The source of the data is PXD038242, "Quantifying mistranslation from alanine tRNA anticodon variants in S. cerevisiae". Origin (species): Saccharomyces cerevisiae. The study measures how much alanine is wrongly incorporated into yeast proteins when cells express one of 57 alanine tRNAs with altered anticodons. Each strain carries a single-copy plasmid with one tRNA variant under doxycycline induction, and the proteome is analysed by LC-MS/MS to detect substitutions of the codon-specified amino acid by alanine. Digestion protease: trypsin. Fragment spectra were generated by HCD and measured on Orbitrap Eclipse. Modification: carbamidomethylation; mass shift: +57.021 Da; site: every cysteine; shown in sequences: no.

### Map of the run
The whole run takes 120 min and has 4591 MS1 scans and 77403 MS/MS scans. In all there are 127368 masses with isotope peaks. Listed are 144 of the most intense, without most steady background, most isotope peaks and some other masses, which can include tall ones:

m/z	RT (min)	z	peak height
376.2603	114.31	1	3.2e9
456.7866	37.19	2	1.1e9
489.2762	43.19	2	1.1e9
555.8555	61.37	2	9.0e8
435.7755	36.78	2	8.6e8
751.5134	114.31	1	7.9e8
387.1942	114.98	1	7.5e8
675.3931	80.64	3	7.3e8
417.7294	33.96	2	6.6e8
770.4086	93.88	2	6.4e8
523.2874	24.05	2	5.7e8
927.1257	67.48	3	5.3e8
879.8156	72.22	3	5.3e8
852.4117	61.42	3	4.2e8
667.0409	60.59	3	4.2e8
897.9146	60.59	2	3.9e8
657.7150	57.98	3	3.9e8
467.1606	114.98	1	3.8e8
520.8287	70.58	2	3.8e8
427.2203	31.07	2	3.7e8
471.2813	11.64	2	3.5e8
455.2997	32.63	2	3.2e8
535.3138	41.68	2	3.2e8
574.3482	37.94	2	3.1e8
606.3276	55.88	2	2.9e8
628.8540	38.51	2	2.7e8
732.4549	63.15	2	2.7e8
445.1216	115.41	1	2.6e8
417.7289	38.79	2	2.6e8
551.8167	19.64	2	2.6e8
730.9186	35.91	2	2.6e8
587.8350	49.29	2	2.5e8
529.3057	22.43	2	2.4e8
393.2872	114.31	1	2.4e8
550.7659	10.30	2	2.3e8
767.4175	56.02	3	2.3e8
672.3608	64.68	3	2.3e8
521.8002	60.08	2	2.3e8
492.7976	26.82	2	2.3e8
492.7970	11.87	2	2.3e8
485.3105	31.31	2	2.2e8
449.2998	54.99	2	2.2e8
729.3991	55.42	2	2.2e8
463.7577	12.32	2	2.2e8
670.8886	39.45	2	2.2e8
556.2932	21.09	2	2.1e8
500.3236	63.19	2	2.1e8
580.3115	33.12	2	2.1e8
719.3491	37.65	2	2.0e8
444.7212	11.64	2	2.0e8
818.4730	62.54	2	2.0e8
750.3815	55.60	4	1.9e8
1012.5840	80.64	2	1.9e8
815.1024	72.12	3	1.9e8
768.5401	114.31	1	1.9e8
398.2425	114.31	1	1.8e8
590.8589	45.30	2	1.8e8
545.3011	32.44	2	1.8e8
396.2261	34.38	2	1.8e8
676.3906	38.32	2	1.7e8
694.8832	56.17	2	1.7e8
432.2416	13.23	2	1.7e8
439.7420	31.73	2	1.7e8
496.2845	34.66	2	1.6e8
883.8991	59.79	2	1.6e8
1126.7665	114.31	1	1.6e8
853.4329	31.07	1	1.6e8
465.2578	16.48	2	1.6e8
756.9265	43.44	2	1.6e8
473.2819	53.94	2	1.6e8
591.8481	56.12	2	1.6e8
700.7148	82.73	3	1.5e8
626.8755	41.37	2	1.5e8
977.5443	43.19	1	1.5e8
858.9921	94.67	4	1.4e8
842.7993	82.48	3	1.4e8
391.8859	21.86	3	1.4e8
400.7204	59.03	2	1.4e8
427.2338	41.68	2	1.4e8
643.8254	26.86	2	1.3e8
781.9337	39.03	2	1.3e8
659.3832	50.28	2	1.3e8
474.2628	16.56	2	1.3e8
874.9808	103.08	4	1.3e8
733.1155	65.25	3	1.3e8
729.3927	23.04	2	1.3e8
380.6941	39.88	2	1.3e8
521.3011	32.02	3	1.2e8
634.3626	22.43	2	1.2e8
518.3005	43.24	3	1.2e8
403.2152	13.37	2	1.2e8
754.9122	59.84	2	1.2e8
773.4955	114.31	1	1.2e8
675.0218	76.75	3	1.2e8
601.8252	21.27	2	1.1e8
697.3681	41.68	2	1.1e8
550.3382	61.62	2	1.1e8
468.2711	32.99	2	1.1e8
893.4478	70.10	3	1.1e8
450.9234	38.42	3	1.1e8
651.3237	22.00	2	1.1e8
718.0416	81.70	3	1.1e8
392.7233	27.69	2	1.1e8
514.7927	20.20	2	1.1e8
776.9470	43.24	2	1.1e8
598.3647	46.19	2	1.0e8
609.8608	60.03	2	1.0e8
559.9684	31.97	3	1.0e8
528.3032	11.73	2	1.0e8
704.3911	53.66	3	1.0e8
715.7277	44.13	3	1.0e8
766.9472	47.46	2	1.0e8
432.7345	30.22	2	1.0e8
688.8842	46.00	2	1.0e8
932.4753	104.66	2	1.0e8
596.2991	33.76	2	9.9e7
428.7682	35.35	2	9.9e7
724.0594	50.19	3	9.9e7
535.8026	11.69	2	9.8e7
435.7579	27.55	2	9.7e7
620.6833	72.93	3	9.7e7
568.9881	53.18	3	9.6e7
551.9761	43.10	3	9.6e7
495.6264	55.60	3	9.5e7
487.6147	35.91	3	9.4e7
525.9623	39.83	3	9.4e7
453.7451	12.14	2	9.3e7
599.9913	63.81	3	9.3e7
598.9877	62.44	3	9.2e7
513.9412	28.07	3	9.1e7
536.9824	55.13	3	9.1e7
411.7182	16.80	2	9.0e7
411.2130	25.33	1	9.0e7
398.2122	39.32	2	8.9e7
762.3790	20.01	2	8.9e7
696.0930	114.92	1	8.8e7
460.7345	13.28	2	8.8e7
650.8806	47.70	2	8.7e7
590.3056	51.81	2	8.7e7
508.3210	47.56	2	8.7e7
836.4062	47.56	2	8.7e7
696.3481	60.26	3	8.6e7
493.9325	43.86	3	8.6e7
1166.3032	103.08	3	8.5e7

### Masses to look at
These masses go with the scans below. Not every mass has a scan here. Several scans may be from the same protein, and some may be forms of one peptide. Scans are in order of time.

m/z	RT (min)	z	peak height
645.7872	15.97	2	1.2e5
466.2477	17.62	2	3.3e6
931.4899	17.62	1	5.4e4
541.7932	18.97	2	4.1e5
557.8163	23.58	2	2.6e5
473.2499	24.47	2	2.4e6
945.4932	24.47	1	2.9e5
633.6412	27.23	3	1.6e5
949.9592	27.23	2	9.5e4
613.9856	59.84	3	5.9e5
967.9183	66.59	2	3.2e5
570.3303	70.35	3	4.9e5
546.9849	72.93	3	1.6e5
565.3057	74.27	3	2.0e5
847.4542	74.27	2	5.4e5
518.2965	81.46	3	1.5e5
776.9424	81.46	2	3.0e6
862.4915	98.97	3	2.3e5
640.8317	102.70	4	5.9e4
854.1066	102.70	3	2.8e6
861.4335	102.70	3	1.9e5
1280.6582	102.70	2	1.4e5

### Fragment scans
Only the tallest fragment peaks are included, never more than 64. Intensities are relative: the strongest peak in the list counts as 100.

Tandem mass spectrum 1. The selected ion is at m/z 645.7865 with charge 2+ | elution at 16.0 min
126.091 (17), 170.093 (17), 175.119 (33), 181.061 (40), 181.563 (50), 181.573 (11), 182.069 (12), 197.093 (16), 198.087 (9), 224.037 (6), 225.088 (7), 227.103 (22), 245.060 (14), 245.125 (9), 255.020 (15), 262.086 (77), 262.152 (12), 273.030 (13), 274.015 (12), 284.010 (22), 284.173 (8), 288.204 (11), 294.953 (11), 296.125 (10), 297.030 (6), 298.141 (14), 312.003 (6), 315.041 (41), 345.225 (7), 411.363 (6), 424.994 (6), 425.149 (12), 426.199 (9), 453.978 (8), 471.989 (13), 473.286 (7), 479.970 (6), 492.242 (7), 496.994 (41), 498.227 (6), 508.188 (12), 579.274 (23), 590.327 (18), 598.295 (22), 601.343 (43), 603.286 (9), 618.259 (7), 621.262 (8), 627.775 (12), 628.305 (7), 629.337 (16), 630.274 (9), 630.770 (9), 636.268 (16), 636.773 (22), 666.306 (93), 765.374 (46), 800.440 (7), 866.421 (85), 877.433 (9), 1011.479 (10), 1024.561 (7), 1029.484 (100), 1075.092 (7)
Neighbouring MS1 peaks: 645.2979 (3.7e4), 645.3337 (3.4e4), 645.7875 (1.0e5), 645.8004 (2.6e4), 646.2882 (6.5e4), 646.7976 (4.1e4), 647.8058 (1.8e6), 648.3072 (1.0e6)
Annotation:
- y1 +R, 175.119
- y2 +S, 262.152
- y4 +TE, 492.242
- y5 +S, 579.274
- y6 +S, 666.306
- y7 +V, 765.374
- y8 +T, 866.421
- y9 +Y, 1029.484
- b2 +NM[Oxidation], 262.086
- b3 +Y, 425.149
- y2-17, 245.125
- y9-18, 1011.479
- b2-64, 198.087
- b2-17, 245.060
- b4-18, 508.188
Possible peptides:
- NM[Oxidation]YTVSSTESR	confident, 99%
Source protein: Protein ERP4 (ERP4, Q12450)

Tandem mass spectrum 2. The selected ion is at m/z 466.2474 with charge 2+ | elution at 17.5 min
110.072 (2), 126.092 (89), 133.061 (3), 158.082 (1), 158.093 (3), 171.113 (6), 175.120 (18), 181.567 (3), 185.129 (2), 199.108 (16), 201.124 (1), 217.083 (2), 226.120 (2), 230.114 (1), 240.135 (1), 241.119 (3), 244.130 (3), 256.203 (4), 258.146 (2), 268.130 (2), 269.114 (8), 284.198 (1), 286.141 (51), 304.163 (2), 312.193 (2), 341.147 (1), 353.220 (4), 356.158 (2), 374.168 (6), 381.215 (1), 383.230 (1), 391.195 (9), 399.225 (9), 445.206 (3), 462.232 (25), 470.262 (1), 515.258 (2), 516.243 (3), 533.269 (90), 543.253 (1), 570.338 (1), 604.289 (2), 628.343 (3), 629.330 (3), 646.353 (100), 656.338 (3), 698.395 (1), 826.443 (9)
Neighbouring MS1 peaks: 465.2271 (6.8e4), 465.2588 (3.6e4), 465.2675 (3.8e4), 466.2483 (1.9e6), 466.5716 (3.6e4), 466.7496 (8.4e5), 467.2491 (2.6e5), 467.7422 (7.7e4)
Annotation:
- y1 +R, 175.120
- y2 +E, 304.163
- y3 +S, 391.195
- y4 +A, 462.232
- y5 +A, 533.269
- y6 +L, 646.353
- b2 +DK[Acetyl], 286.141
- b3 +L, 399.225
- b4 +A, 470.262
- y1-17, 158.093
- y3-17, 374.168
- y4-17, 445.206
- y5-18, 515.258
- y5-17, 516.243
- y6-18, 628.343
- y6-17, 629.330
- b2-18, 268.130
- b2-17, 269.114
- b3-18, 381.215
- a2, 258.146
- int. LA, 185.129
- int. SE, 217.083
- int. AAS, 230.114
- int. K[Acetyl]L-28, 256.203
- int. K[Acetyl]L, 284.198
- imm(K(ac)-17), 126.092
Possible peptides:
- DK[Acetyl]LAASER	probable, 95%
Source protein: T-complex protein 1 subunit zeta (CCT6, P39079)

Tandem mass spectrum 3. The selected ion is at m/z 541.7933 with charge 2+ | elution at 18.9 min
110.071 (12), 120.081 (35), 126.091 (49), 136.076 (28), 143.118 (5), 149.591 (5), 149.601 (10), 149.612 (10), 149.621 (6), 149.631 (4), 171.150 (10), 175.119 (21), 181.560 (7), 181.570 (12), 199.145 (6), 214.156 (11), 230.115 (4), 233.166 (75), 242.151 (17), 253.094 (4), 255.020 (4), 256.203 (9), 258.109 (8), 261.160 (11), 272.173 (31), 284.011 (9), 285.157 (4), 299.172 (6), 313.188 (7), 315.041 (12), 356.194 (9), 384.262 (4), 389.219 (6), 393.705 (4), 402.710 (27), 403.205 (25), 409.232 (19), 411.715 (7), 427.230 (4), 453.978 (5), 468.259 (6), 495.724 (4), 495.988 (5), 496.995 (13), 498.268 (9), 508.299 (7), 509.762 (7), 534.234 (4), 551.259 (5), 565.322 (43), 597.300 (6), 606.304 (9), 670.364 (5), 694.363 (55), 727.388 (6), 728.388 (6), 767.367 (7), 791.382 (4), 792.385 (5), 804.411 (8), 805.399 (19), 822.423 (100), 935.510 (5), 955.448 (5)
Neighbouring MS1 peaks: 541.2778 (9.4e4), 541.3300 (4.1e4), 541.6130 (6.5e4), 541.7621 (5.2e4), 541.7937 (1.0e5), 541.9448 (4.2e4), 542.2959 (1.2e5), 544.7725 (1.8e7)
Annotation:
- y1 +R, 175.119
- y2 +P, 272.173
- y3 +H, 409.232
- y4 +V, 508.299
- y5 +G, 565.322
- y6 +E, 694.363
- y7 +Q, 822.423
- y7^2, 411.715
- y8 +I, 935.510
- y8^2, 468.259
- b2 +FI, 261.160
- b3 +Q, 389.219
- y7-18, 804.411
- y7-17, 805.399
- y7-18^2, 402.710
- y7-17^2, 403.205
- a2, 233.166
- int. IQ-28, 214.156
- int. QE-28, 230.115
- int. IQ, 242.151
- int. QE, 258.109
- imm(H), 110.071
- imm(F), 120.081
Possible peptides:
- FIQEGVHPR	confident, 99%
Source protein: T-complex protein 1 subunit zeta (CCT6, P39079)

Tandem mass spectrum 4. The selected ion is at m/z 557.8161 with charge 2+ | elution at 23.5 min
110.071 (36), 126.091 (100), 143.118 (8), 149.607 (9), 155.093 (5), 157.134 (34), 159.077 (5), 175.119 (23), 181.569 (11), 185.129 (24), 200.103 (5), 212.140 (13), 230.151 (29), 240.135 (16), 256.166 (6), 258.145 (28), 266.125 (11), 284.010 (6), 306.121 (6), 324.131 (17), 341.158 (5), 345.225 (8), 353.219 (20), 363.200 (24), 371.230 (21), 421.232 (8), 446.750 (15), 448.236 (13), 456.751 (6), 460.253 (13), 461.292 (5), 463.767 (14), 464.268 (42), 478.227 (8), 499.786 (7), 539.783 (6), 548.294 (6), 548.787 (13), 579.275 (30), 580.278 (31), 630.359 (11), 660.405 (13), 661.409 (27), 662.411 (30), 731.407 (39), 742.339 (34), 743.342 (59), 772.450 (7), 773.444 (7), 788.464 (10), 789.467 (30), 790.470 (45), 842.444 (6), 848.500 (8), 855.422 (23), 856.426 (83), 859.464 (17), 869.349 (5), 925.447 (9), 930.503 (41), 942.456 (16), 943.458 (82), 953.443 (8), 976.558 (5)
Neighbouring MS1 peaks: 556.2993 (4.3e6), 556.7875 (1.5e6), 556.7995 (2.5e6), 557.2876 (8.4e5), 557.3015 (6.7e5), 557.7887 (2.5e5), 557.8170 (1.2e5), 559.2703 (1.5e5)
Annotation:
- y1 +R, 175.119
- y3 +AV, 345.225
- y4 +D, 460.253
- y5 +K[Acetyl], 630.359
- y6 +T, 731.407
- y7 +Q, 859.464
- y8 +A, 930.503
- b2 +AL, 185.129
- b3 +A, 256.166
- y7-17, 842.444
- y8-18^2, 456.751
- a2, 157.134
- imm(K(ac)-17), 126.091
- imm(K(ac)), 143.118
Possible peptides:
- ALAQTK[Acetyl]DAVR	confident, 99%
Source protein: T-complex protein 1 subunit zeta (CCT6, P39079)

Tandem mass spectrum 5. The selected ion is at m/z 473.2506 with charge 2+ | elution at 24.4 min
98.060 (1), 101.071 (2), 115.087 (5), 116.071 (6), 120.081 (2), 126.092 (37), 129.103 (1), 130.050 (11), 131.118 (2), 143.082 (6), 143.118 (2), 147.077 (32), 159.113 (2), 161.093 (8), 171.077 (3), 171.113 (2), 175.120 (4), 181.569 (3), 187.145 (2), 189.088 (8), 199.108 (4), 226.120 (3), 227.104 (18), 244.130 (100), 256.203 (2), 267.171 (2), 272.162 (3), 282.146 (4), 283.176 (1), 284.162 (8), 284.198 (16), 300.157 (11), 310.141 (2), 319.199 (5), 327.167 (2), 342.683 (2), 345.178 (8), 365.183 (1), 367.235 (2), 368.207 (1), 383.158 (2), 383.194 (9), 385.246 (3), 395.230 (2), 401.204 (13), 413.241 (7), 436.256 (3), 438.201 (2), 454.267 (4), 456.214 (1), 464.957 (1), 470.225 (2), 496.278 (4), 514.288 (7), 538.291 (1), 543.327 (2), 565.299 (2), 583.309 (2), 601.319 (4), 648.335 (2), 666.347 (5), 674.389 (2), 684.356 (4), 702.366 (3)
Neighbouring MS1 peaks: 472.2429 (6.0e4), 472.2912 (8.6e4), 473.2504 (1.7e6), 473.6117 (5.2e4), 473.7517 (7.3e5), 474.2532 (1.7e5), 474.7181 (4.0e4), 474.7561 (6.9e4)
Annotation:
- y1 +Q, 147.077
- y2 +P, 244.130
- y3 +T, 345.178
- b2 +ST, 189.088
- b5 +LK[Acetyl]E, 601.319
- b6 +T, 702.366
- y1-17, 130.050
- y2-18, 226.120
- y2-17, 227.104
- y3-18, 327.167
- y4-18, 456.214
- b2-18, 171.077
- b3-18, 284.162
- b4-18, 454.267
- b5-18, 583.309
- b6-18, 684.356
- b6-18^2, 342.683
- a2, 161.093
- int. TP-28, 171.113
- int. TP, 199.108
- int. LK[Acetyl]-28, 256.203
- int. K[Acetyl]E-28, 272.162
- int. K[Acetyl]E-18, 282.146
- int. LK[Acetyl], 284.198
- int. K[Acetyl]E, 300.157
- int. TLK[Acetyl]-18, 367.235
- int. K[Acetyl]ET-18, 383.194
- int. TLK[Acetyl], 385.246
- int. LK[Acetyl]E-18, 395.230
- int. K[Acetyl]ET, 401.204
- int. LK[Acetyl]E, 413.241
- int. TLK[Acetyl]E, 514.288
- imm(Q), 101.071
- imm(K(ac)-17), 126.092
- imm(K(ac)), 143.118
Possible peptides:
- STLK[Acetyl]ETPQ	confident, 98%
Source protein: T-complex protein 1 subunit zeta (CCT6, P39079)

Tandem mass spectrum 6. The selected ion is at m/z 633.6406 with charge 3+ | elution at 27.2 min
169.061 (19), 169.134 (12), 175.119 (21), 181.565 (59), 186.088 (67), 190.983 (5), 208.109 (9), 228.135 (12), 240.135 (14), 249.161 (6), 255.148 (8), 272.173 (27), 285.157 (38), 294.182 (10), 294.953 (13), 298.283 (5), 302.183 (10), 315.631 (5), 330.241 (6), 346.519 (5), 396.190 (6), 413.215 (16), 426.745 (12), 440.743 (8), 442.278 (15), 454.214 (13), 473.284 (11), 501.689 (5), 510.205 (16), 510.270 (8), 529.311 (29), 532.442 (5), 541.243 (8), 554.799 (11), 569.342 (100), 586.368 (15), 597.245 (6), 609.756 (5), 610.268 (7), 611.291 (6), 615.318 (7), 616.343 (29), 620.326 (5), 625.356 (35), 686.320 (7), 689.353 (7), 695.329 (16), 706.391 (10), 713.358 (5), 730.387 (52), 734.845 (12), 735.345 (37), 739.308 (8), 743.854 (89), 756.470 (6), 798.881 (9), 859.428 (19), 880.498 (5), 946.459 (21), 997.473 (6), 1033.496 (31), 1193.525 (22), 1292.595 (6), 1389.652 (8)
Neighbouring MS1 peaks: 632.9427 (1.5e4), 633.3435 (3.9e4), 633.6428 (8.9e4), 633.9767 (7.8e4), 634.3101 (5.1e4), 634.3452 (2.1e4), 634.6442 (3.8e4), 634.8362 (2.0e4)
Annotation:
- y1 +R, 175.119
- y2 +P, 272.173
- y3 +K[Acetyl], 442.278
- y4 +S, 529.311
- y5 +S, 616.343
- y6 +N, 730.387
- y7 +E, 859.428
- y8 +S, 946.459
- y9 +S, 1033.496
- y10 +C, 1193.525
- y11 +V, 1292.595
- y12 +P, 1389.652
- y12^2, 695.329
- y13^2 +P, 743.854
- b2 +AN, 186.088
- b3 +V, 285.157
- b4 +Q, 413.215
- b5 +P, 510.270
- b7 +PV, 706.391
- y2-17, 255.148
- y6-17, 713.358
- y12-18^2, 686.320
- y13-18^2, 734.845
- y13-17^2, 735.345
- y14-18^2, 798.881
- b2-17, 169.061
- b4-17, 396.190
- int. VQ, 228.135
- int. PPV, 294.182
- int. PPVC, 454.214
- int. PPVCS, 541.243
Possible peptides:
- ANVQPPVCSSENSSK[Acetyl]PR	confident, 99%
Source protein: Glucan endo-1,3-beta-D-glucosidase 2 (ACF2, Q12168)

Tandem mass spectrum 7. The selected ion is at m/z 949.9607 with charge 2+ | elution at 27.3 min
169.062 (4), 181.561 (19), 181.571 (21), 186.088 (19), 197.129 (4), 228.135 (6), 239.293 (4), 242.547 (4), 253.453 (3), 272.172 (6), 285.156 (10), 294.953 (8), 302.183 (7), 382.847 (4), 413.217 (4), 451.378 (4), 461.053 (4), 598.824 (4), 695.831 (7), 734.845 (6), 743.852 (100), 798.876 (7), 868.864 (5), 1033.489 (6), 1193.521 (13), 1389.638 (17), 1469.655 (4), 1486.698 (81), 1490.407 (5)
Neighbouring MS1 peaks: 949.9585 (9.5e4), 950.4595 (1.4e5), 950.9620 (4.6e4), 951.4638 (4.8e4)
The same neutral mass as scan 6, at another charge and at about the same time. Shared peaks include that scan's b2, b3, b4, y2, y9, y10, y12 and y13^2.
Annotation:
- y2 +PR, 272.172
- y9, 1033.489
- y10 +C, 1193.521
- y12 +PV, 1389.638
- y13 +P, 1486.698
- y13^2, 743.852
- b2 +AN, 186.088
- b3 +V, 285.156
- b4 +Q, 413.217
- y13-17, 1469.655
- y13-18^2, 734.845
- y14-18^2, 798.876
- b2-17, 169.062
- int. PV, 197.129
- int. VQ, 228.135
Possible peptides:
- ANVQPPVCSSENSSK[Acetyl]PR	probable, 90%
Source protein: Glucan endo-1,3-beta-D-glucosidase 2 (ACF2, Q12168)

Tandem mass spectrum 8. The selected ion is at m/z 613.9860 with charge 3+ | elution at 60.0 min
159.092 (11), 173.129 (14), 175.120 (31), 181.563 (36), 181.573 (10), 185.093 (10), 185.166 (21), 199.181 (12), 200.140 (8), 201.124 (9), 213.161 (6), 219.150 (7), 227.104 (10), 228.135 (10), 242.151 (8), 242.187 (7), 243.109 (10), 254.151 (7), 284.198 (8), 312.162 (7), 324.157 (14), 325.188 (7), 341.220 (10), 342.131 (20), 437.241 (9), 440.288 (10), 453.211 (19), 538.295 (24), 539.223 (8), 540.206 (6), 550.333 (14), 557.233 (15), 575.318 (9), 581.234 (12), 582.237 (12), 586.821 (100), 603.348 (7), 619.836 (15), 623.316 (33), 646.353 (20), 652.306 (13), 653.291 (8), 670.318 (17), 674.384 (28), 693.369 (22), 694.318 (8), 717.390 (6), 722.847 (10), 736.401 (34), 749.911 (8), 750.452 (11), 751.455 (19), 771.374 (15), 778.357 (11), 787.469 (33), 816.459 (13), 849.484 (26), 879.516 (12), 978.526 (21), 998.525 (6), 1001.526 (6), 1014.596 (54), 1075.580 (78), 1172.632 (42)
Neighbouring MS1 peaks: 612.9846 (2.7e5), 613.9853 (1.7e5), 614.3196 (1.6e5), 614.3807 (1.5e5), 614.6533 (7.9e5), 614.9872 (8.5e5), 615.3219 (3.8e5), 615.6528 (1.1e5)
Annotation:
- y1 +R, 175.120
- y12^2, 619.836
- y13^2 +F, 693.369
- y14^2 +L, 749.911
- b3 +DPE, 342.131
- a2, 185.093
Possible peptides:
- DPELFGLAANHTLASQR	probable, 90%
Source protein: Glucan endo-1,3-beta-D-glucosidase 2 (ACF2, Q12168)
Likely co-fragmented peptide: NHDDVITYQSLYIVR, 3+, precursor 612.65. Ions: y4 550.333, b5 581.234, b6 694.318, y6 750.452

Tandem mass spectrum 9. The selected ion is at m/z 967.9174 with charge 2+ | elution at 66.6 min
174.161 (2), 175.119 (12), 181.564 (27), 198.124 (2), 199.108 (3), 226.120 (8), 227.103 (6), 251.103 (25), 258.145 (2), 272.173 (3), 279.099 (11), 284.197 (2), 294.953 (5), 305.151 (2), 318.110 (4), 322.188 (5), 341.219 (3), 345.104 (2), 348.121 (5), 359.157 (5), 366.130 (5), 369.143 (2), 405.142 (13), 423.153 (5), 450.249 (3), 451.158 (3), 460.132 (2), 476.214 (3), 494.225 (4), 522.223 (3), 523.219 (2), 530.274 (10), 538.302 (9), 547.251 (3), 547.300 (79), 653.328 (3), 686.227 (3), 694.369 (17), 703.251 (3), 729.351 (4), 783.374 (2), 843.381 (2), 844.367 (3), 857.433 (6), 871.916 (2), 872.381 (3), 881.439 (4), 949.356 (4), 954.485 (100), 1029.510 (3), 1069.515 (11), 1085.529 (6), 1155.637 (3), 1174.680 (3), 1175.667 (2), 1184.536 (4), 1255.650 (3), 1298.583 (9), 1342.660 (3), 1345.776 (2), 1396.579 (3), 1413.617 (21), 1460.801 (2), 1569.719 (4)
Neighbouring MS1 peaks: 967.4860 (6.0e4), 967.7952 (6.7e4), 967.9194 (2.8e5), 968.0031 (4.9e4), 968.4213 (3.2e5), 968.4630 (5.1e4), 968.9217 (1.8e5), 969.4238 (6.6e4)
Annotation:
- y1 +R, 175.119
- y2 +F, 322.188
- y3 +Q, 450.249
- y4 +P, 547.300
- y5 +F, 694.369
- y6 +Y, 857.433
- y7 +P, 954.485
- y8 +D, 1069.515
- y9 +D, 1184.536
- y10 +N, 1298.583
- y11 +D, 1413.617
- b2 +DY, 279.099
- b3 +S, 366.130
- b4 +G, 423.153
- b5 +V, 522.223
- y4-17, 530.274
- y11-17, 1396.579
- b3-18, 348.121
- b4-18, 405.142
- a2, 251.103
- a5, 494.225
- int. PQ-28, 198.124
- int. PQ, 226.120
- int. DND, 345.104
- int. SGVD, 359.157
- int. DNDD, 460.132
- int. DPYF, 523.219
Possible peptides:
- DYSGVDNDDPYFPQFR	confident, 99%
Source protein: Glucan endo-1,3-beta-D-glucosidase 2 (ACF2, Q12168)

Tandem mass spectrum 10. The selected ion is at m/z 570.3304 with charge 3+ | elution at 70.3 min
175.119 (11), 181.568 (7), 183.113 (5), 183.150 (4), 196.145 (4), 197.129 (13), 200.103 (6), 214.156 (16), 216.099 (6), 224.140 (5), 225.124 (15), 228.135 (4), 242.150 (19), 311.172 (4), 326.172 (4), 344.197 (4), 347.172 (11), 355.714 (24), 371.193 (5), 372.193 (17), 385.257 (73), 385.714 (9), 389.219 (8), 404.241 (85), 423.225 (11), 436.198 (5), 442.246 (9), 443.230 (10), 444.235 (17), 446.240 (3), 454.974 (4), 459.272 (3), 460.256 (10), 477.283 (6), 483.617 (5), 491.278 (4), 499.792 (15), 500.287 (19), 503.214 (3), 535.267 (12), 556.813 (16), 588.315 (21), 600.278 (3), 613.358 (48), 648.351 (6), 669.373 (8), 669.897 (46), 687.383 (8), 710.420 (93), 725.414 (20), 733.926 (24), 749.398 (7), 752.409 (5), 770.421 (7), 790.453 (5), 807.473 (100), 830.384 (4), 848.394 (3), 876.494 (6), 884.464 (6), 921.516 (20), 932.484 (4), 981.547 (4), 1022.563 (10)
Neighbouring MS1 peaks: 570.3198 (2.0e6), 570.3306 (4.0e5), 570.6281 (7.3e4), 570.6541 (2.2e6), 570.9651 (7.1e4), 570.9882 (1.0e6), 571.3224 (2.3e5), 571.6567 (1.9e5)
Annotation:
- y1 +R, 175.119
- y8^2, 499.792
- y9^2 +N, 556.813
- y10^2 +L, 613.358
- y11^2 +L, 669.897
- y12^2 +Q, 733.926
- b3 +[Acetyl]-SLQ, 371.193
- y8-17, 981.547
- y8-17^2, 491.278
- y12-17^2, 725.414
- b2-18, 225.124
Possible peptides:
- [Acetyl]-SLQLLNPK[Acetyl]AESLRR	confident, 98%
Source protein: T-complex protein 1 subunit zeta (CCT6, P39079)
Likely co-fragmented peptide: QLFAQVTNPPIDPIR, 3+, precursor 570.32. Ions: b2 242.150, y3 385.257, b3 389.219, b4 460.256, y4 500.287, b5 588.315, b6 687.383, y6 710.420, y7 807.473, y8 921.516, y9 1022.563

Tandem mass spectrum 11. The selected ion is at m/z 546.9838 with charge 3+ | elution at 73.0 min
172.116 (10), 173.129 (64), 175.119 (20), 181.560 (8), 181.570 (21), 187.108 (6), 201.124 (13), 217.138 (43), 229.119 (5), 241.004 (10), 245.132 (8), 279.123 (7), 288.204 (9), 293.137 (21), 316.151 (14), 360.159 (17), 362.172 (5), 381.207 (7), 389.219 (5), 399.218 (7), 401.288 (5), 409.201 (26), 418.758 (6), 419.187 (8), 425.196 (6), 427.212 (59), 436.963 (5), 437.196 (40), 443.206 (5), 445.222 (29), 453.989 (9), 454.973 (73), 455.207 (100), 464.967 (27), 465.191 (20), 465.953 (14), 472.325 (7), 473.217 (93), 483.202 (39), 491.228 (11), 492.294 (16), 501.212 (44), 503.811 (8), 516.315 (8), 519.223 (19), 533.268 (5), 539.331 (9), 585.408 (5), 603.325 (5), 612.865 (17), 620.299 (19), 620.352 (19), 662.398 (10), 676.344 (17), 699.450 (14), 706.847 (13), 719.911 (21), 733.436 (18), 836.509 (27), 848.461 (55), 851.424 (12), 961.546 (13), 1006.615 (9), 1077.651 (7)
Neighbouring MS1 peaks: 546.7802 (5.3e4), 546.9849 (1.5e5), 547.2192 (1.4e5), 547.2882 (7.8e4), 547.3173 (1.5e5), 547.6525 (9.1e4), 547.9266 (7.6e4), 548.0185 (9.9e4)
Annotation:
- y1 +R, 175.119
- y2 +L, 288.204
- y4 +LA, 472.325
- y5 +I, 585.408
- y6 +N, 699.450
- y7 +H, 836.509
- y7^2, 418.758
- y8 +K[Acetyl], 1006.615
- y8^2, 503.811
- y9 +A, 1077.651
- y9^2, 539.331
- y10^2 +F, 612.865
- y11^2 +V, 662.398
- y12^2 +D, 719.911
- b2 +SL, 201.124
- b3 +D, 316.151
- a2, 173.129
- int. DVF, 362.172
- int. FAK[Acetyl], 389.219
Possible peptides:
- SLDVFAK[Acetyl]HNILALR	confident, 99%
Source protein: T-complex protein 1 subunit zeta (CCT6, P39079)

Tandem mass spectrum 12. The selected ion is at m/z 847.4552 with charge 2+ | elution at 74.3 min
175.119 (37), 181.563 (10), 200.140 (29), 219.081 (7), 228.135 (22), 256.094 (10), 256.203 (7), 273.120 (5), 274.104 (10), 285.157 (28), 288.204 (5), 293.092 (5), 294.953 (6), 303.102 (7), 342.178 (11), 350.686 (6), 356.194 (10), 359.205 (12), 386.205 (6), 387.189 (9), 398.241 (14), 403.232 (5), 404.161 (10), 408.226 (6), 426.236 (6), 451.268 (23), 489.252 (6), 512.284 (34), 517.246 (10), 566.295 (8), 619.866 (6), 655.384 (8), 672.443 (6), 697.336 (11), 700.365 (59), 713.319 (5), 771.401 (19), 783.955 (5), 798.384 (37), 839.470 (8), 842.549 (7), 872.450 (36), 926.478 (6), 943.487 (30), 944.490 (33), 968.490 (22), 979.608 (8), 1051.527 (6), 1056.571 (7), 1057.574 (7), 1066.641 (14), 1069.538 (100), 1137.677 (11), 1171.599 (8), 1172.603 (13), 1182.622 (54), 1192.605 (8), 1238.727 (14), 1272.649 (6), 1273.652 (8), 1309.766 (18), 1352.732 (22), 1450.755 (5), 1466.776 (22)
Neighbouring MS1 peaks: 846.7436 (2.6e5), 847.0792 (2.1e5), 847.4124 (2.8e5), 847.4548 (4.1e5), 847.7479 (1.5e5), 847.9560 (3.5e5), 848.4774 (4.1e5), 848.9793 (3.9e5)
Annotation:
- y1 +R, 175.119
- y2 +L, 288.204
- y3 +Y, 451.268
- y4 +D, 566.295
- y5 +M, 697.336
- y6 +T, 798.384
- y7 +K[Acetyl], 968.490
- y8 +T, 1069.538
- y9 +I, 1182.622
- y10 +K[Acetyl], 1352.732
- y11 +N, 1466.776
- b2 +NL, 228.135
- b3 +N, 342.178
- b4 +K[Acetyl], 512.284
- y8-18, 1051.527
- a2, 200.140
- int. NK[Acetyl], 285.157
- int. LNK[Acetyl], 398.241
Possible peptides:
- NLNK[Acetyl]ITK[Acetyl]TMDYLR	probable, 90%
Source protein: Protein ERP4 (ERP4, Q12450)

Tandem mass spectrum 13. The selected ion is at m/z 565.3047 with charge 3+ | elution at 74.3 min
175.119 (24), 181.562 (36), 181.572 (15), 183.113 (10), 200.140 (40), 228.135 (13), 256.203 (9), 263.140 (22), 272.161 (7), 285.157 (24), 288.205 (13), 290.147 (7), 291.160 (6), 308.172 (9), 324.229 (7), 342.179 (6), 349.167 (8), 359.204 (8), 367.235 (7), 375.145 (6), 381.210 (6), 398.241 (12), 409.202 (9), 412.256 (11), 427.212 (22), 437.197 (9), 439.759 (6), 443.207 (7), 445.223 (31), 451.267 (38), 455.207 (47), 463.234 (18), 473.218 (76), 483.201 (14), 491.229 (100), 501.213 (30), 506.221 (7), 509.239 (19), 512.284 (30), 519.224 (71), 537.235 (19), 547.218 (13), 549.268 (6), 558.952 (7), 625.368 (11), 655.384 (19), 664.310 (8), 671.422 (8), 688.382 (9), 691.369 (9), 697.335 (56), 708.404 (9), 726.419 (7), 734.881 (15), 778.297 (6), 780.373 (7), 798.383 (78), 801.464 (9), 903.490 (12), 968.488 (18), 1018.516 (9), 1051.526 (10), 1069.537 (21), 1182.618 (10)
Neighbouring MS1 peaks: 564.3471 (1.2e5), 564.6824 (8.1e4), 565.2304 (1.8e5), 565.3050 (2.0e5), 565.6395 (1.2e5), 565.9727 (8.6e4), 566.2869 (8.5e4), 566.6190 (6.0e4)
Same neutral mass as scan 12, in a different charge state and at about the same time. Recurring here: that scan's y1, y2, y3, y5, y6, y7, y8 and y9.
Annotation:
- y1 +R, 175.119
- y2 +L, 288.205
- y3 +Y, 451.267
- y5 +MD, 697.335
- y6 +T, 798.383
- y7 +K[Acetyl], 968.488
- y8 +T, 1069.537
- y9 +I, 1182.618
- b2 +NL, 228.135
- b3 +N, 342.179
- b4 +K[Acetyl], 512.284
- b5 +I, 625.368
- b6 +T, 726.419
- y4-17, 549.268
- y6-18, 780.373
- y8-18, 1051.526
- b6-18, 708.404
- b7-18^2, 439.759
- a2, 200.140
- int. LNK[Acetyl], 398.241
Possible peptides:
- NLNK[Acetyl]ITK[Acetyl]TMDYLR	probable, 90%
Source protein: Protein ERP4 (ERP4, Q12450)

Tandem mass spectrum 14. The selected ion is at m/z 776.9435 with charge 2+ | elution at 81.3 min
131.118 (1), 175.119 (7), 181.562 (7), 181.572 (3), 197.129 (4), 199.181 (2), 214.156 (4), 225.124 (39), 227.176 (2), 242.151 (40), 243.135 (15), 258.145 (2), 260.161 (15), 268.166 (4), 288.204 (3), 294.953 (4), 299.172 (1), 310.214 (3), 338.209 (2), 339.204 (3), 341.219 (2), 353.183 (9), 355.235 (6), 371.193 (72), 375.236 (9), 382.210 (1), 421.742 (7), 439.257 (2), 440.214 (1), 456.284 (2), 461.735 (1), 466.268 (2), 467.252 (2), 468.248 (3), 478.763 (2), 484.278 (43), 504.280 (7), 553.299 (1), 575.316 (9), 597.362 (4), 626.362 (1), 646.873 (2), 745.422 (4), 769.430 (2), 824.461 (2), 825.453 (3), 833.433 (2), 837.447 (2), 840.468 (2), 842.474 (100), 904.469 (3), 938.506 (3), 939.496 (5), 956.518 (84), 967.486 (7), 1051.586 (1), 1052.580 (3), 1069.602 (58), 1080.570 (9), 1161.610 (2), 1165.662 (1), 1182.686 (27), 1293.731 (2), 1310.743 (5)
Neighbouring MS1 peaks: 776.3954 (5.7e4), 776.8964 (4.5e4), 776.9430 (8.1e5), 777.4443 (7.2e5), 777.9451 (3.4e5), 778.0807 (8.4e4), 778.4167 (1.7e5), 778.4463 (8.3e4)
Against scan 10, this peptide measures about 156.10 Da lighter. Recurring here: that scan's b3 and y1. Shifted by that mass, divided by the ion's charge: scan 10's y8^2 to 421.742 (y7^2 here), y9^2 to 478.763 (y8^2 here).
Annotation:
- y1 +R, 175.119
- y2 +L, 288.204
- y3 +S, 375.236
- y4 +E, 504.280
- y5 +A, 575.316
- y6 +K[Acetyl], 745.422
- y7 +P, 842.474
- y7^2, 421.742
- y8 +N, 956.518
- y8^2, 478.763
- y9 +L, 1069.602
- y10 +L, 1182.686
- y11 +Q, 1310.743
- b2 +[Acetyl]-SL, 243.135
- b3 +Q, 371.193
- b4 +L, 484.278
- b5 +L, 597.362
- y7-18, 824.461
- y7-17, 825.453
- y8-18, 938.506
- y8-17, 939.496
- y9-18, 1051.586
- y9-17, 1052.580
- y10-17, 1165.662
- y11-18^2, 646.873
- b2-18, 225.124
- b3-18, 353.183
- b4-18, 466.268
- b4-17, 467.252
- b10-17, 1161.610
- a4, 456.284
- int. LL-28, 199.181
- int. LQ-28, 214.156
- int. LL, 227.176
- int. LQ, 242.151
- int. PK[Acetyl], 268.166
- int. PK[Acetyl]A, 339.204
- int. LLN, 341.219
- int. LQL, 355.235
- int. NPK[Acetyl], 382.210
- int. PK[Acetyl]AE, 468.248
Possible peptides:
- [Acetyl]-SLQLLNPK[Acetyl]AESLR	confident, 99%
Source protein: T-complex protein 1 subunit zeta (CCT6, P39079)

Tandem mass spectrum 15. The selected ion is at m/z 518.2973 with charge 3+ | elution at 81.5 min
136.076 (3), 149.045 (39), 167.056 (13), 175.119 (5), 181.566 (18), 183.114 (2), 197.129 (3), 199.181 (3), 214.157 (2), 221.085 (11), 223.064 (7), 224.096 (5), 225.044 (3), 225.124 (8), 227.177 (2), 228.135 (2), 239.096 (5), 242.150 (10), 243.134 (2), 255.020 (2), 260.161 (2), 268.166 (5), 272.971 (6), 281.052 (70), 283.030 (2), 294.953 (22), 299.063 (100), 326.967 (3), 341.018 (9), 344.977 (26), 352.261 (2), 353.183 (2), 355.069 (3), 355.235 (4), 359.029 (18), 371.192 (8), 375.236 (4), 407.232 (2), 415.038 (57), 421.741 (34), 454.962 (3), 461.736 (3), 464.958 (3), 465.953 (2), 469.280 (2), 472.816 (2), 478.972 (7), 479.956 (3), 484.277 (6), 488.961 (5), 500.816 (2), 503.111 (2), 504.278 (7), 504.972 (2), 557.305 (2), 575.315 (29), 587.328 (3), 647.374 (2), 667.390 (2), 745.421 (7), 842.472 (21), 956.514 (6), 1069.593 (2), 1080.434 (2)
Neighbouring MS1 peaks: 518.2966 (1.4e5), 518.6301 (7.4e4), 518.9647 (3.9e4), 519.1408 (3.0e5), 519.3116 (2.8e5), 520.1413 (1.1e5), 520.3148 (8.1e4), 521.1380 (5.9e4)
Same neutral mass as scan 14, at another charge and at about the same time. Recurring here: that scan's y3, y4, y5, y6, y7, y7^2, y8 and y9.
Annotation:
- y1 +R, 175.119
- y3 +SL, 375.236
- y4 +E, 504.278
- y5 +A, 575.315
- y6 +K[Acetyl], 745.421
- y7 +P, 842.472
- y7^2, 421.741
- y8 +N, 956.514
- y9 +L, 1069.593
- b2 +[Acetyl]-SL, 243.134
- b3 +Q, 371.192
- b4 +L, 484.277
- y5-18, 557.305
- b2-18, 225.124
- b3-18, 353.183
- int. LQL, 355.235
- int. QLLN, 469.280
Possible peptides:
- [Acetyl]-SLQLLNPK[Acetyl]AESLR	confident, 99%
Source protein: T-complex protein 1 subunit zeta (CCT6, P39079)

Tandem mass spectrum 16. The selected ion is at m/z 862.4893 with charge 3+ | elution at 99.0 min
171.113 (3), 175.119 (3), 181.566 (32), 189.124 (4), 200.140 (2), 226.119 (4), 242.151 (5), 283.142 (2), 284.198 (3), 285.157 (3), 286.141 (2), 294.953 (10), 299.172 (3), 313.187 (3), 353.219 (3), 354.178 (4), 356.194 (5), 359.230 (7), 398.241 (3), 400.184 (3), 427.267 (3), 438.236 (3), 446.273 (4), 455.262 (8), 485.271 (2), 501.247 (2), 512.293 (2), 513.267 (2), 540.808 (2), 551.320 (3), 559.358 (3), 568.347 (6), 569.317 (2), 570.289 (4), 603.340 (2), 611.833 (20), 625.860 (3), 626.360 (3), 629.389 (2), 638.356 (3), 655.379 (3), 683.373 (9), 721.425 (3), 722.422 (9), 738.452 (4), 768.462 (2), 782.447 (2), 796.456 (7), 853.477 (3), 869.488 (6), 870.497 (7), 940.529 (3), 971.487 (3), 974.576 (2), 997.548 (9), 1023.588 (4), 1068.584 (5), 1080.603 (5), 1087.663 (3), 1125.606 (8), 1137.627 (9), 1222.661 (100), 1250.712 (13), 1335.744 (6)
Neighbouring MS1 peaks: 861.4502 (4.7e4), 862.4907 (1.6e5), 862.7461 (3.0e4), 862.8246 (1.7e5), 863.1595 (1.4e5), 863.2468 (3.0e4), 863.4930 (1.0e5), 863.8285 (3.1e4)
Annotation:
- y1 +R, 175.119
- y4 +ALS, 446.273
- y5 +I, 559.358
- y6 +Y, 722.422
- y7 +F, 869.488
- y8 +A, 940.529
- y9 +G, 997.548
- y10 +A, 1068.584
- y11 +G, 1125.606
- y12 +P, 1222.661
- y12^2, 611.833
- y13 +I, 1335.744
- b2 +AV, 171.113
- b3 +A, 242.151
- b4 +N, 356.194
- b5 +V, 455.262
- b6 +L, 568.347
- b7 +K[Acetyl], 738.452
- b8 +D, 853.477
- b9 +K[Acetyl], 1023.588
- b9^2, 512.293
- b10 +N, 1137.627
- b10^2, 569.317
- b11 +I, 1250.712
- b11^2, 625.860
- b5-17, 438.236
- b6-17, 551.320
- b7-17, 721.425
- a5, 427.267
- int. PGA, 226.119
- int. PGAG, 283.142
- int. LK[Acetyl], 284.198
- int. K[Acetyl]N, 285.157
- int. K[Acetyl]D, 286.141
- int. PGAGA, 354.178
- int. K[Acetyl]NI, 398.241
- int. DK[Acetyl]N, 400.184
- int. PGAGAF, 501.247
- int. DK[Acetyl]NI, 513.267
- int. K[Acetyl]DK[Acetyl]N, 570.289
- b11^2 isotope, 626.360
Possible peptides:
- AVANVLK[Acetyl]DK[Acetyl]NIIPGAGAFYIALSR	probable, 90%
Source protein: T-complex protein 1 subunit zeta (CCT6, P39079)

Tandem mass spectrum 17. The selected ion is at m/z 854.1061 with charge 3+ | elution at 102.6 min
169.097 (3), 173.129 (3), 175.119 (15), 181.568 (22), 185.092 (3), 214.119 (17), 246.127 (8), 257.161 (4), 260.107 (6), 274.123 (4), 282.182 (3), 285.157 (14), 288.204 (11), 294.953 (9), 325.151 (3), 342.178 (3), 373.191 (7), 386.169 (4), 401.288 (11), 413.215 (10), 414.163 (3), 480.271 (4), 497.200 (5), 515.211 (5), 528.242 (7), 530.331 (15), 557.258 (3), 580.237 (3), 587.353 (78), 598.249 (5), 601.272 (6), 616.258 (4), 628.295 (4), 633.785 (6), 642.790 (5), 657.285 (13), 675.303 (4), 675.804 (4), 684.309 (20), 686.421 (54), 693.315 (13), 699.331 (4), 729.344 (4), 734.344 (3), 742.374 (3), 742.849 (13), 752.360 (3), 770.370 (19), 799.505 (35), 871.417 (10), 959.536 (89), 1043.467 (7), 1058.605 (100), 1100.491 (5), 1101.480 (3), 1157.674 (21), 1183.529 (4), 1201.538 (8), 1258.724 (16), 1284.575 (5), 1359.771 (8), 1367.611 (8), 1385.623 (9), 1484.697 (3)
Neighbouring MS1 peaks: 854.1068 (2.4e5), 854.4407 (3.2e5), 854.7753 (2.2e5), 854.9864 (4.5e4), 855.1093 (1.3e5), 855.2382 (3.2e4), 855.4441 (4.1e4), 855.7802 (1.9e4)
Annotation:
- y1 +R, 175.119
- y2 +L, 288.204
- y3 +L, 401.288
- y4 +E, 530.331
- y5 +G, 587.353
- y6 +V, 686.421
- y7 +L, 799.505
- y8 +C, 959.536
- y8^2, 480.271
- y9 +V, 1058.605
- y10 +V, 1157.674
- y11 +T, 1258.724
- y12 +T, 1359.771
- b3 +AAA, 214.119
- b4 +A, 285.157
- b5 +Q, 413.215
- b6 +D, 528.242
- b7 +E, 657.285
- b8 +I, 770.370
- b9 +T, 871.417
- b11 +GD, 1043.467
- b12 +G, 1100.491
- b13 +T, 1201.538
- b8-18, 752.360
- b13-18, 1183.529
- b14-18, 1284.575
- b15-18, 1385.623
- b16-18, 1484.697
- a4, 257.161
- a8, 742.374
- int. CL-28, 246.127
- int. VC, 260.107
- int. CL, 274.123
- int. AAAQ, 342.178
- int. VCL, 373.191
- int. AAQD, 386.169
Possible peptides:
- AAAAQDEITGDGTTTVVCLVGELLR	confident, 99%
Source protein: T-complex protein 1 subunit zeta (CCT6, P39079)

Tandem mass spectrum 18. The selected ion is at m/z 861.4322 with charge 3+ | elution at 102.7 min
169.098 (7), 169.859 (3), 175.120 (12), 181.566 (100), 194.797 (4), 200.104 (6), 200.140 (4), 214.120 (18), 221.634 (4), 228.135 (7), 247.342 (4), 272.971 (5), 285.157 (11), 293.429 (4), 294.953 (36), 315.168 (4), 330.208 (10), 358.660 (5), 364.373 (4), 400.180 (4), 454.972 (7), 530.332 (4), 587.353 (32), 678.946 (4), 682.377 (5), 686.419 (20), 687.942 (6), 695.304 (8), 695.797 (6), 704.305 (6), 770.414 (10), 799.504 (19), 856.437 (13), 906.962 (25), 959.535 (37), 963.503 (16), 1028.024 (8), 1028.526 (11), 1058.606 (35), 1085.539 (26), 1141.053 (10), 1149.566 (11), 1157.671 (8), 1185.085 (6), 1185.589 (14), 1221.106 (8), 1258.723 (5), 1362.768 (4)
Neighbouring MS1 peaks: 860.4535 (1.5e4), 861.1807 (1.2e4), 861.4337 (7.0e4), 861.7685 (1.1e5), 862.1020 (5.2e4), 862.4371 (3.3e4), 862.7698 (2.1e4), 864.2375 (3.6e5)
Against scan 17, the neutral mass is about 21.98 Da heavier. Recurring here: scan 17's y4, y5, y6, y7, y8, y9, y10 and y11.
Annotation:
- y1 +R, 175.120
- y4 +ELL, 530.332
- y5 +G, 587.353
- y6 +V, 686.419
- y7 +L, 799.504
- y8 +C, 959.535
- y9 +V, 1058.606
- y10 +V, 1157.671
- y11 +T, 1258.723
- y16^2, 856.437
- y17^2 +T, 906.962
- y18^2 +I, 963.503
- y19^2 +E, 1028.024
- y20^2 +D, 1085.539
- y21^2 +Q, 1149.566
- y22^2 +A, 1185.085
- b3 +AAA, 214.120
- b4 +A, 285.157
- y21-17^2, 1141.053
- int. AQ, 200.104
- y19^2 isotope, 1028.526
- y22^2 isotope, 1185.589
Possible peptides:
- AAAAQDEITGDGTTTVVCLVGELLR with a sodium ion in place of a proton (+21.982 Da) (unlocalised)	probable, 90%
Source protein: T-complex protein 1 subunit zeta (CCT6, P39079)

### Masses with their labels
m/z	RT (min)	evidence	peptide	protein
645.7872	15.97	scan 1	NM[Oxidation]YTVSSTESR	ERP4
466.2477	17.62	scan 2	DK[Acetyl]LAASER	CCT6
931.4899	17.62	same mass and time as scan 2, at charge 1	DK[Acetyl]LAASER	CCT6
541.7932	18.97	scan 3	FIQEGVHPR	CCT6
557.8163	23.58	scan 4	ALAQTK[Acetyl]DAVR	CCT6
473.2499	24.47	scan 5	STLK[Acetyl]ETPQ	CCT6
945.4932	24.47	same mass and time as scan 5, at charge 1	STLK[Acetyl]ETPQ	CCT6
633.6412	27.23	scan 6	ANVQPPVCSSENSSK[Acetyl]PR	ACF2
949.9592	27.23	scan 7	ANVQPPVCSSENSSK[Acetyl]PR	ACF2
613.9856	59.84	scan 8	DPELFGLAANHTLASQR	ACF2
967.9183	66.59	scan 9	DYSGVDNDDPYFPQFR	ACF2
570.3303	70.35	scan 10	[Acetyl]-SLQLLNPK[Acetyl]AESLRR	CCT6
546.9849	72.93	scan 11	SLDVFAK[Acetyl]HNILALR	CCT6
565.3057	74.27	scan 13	NLNK[Acetyl]ITK[Acetyl]TMDYLR	ERP4
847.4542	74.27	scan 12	NLNK[Acetyl]ITK[Acetyl]TMDYLR	ERP4
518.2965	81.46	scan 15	[Acetyl]-SLQLLNPK[Acetyl]AESLR	CCT6
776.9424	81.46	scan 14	[Acetyl]-SLQLLNPK[Acetyl]AESLR	CCT6
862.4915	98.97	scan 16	AVANVLK[Acetyl]DK[Acetyl]NIIPGAGAFYIALSR	CCT6
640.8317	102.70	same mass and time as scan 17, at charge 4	AAAAQDEITGDGTTTVVCLVGELLR	CCT6
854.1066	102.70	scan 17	AAAAQDEITGDGTTTVVCLVGELLR	CCT6
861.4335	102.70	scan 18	AAAAQDEITGDGTTTVVCLVGELLR, carrying a sodium ion in place of a proton (+21.982 Da) at an undetermined site	CCT6
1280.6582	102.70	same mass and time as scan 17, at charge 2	AAAAQDEITGDGTTTVVCLVGELLR	CCT6

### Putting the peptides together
- Scans 1, 12 and 13: 2 peptides of Protein ERP4 (ERP4, Q12450). These scans cover residues 144-156 and 162-172 of its 207 residues.
- Scans 2, 3, 4, 5, 10, 11, 14, 15, 16, 17 and 18: 9 peptides of T-complex protein 1 subunit zeta (CCT6, P39079). These scans cover residues 2-15, 79-103, 108-116, 260-267, 305-318, 387-396, 401-424 and 539-546 of its 546 residues.
- Scans 6, 7, 8 and 9: 3 peptides of Glucan endo-1,3-beta-D-glucosidase 2 (ACF2, Q12168). These scans cover residues 31-47, 141-157 and 570-585 of its 779 residues.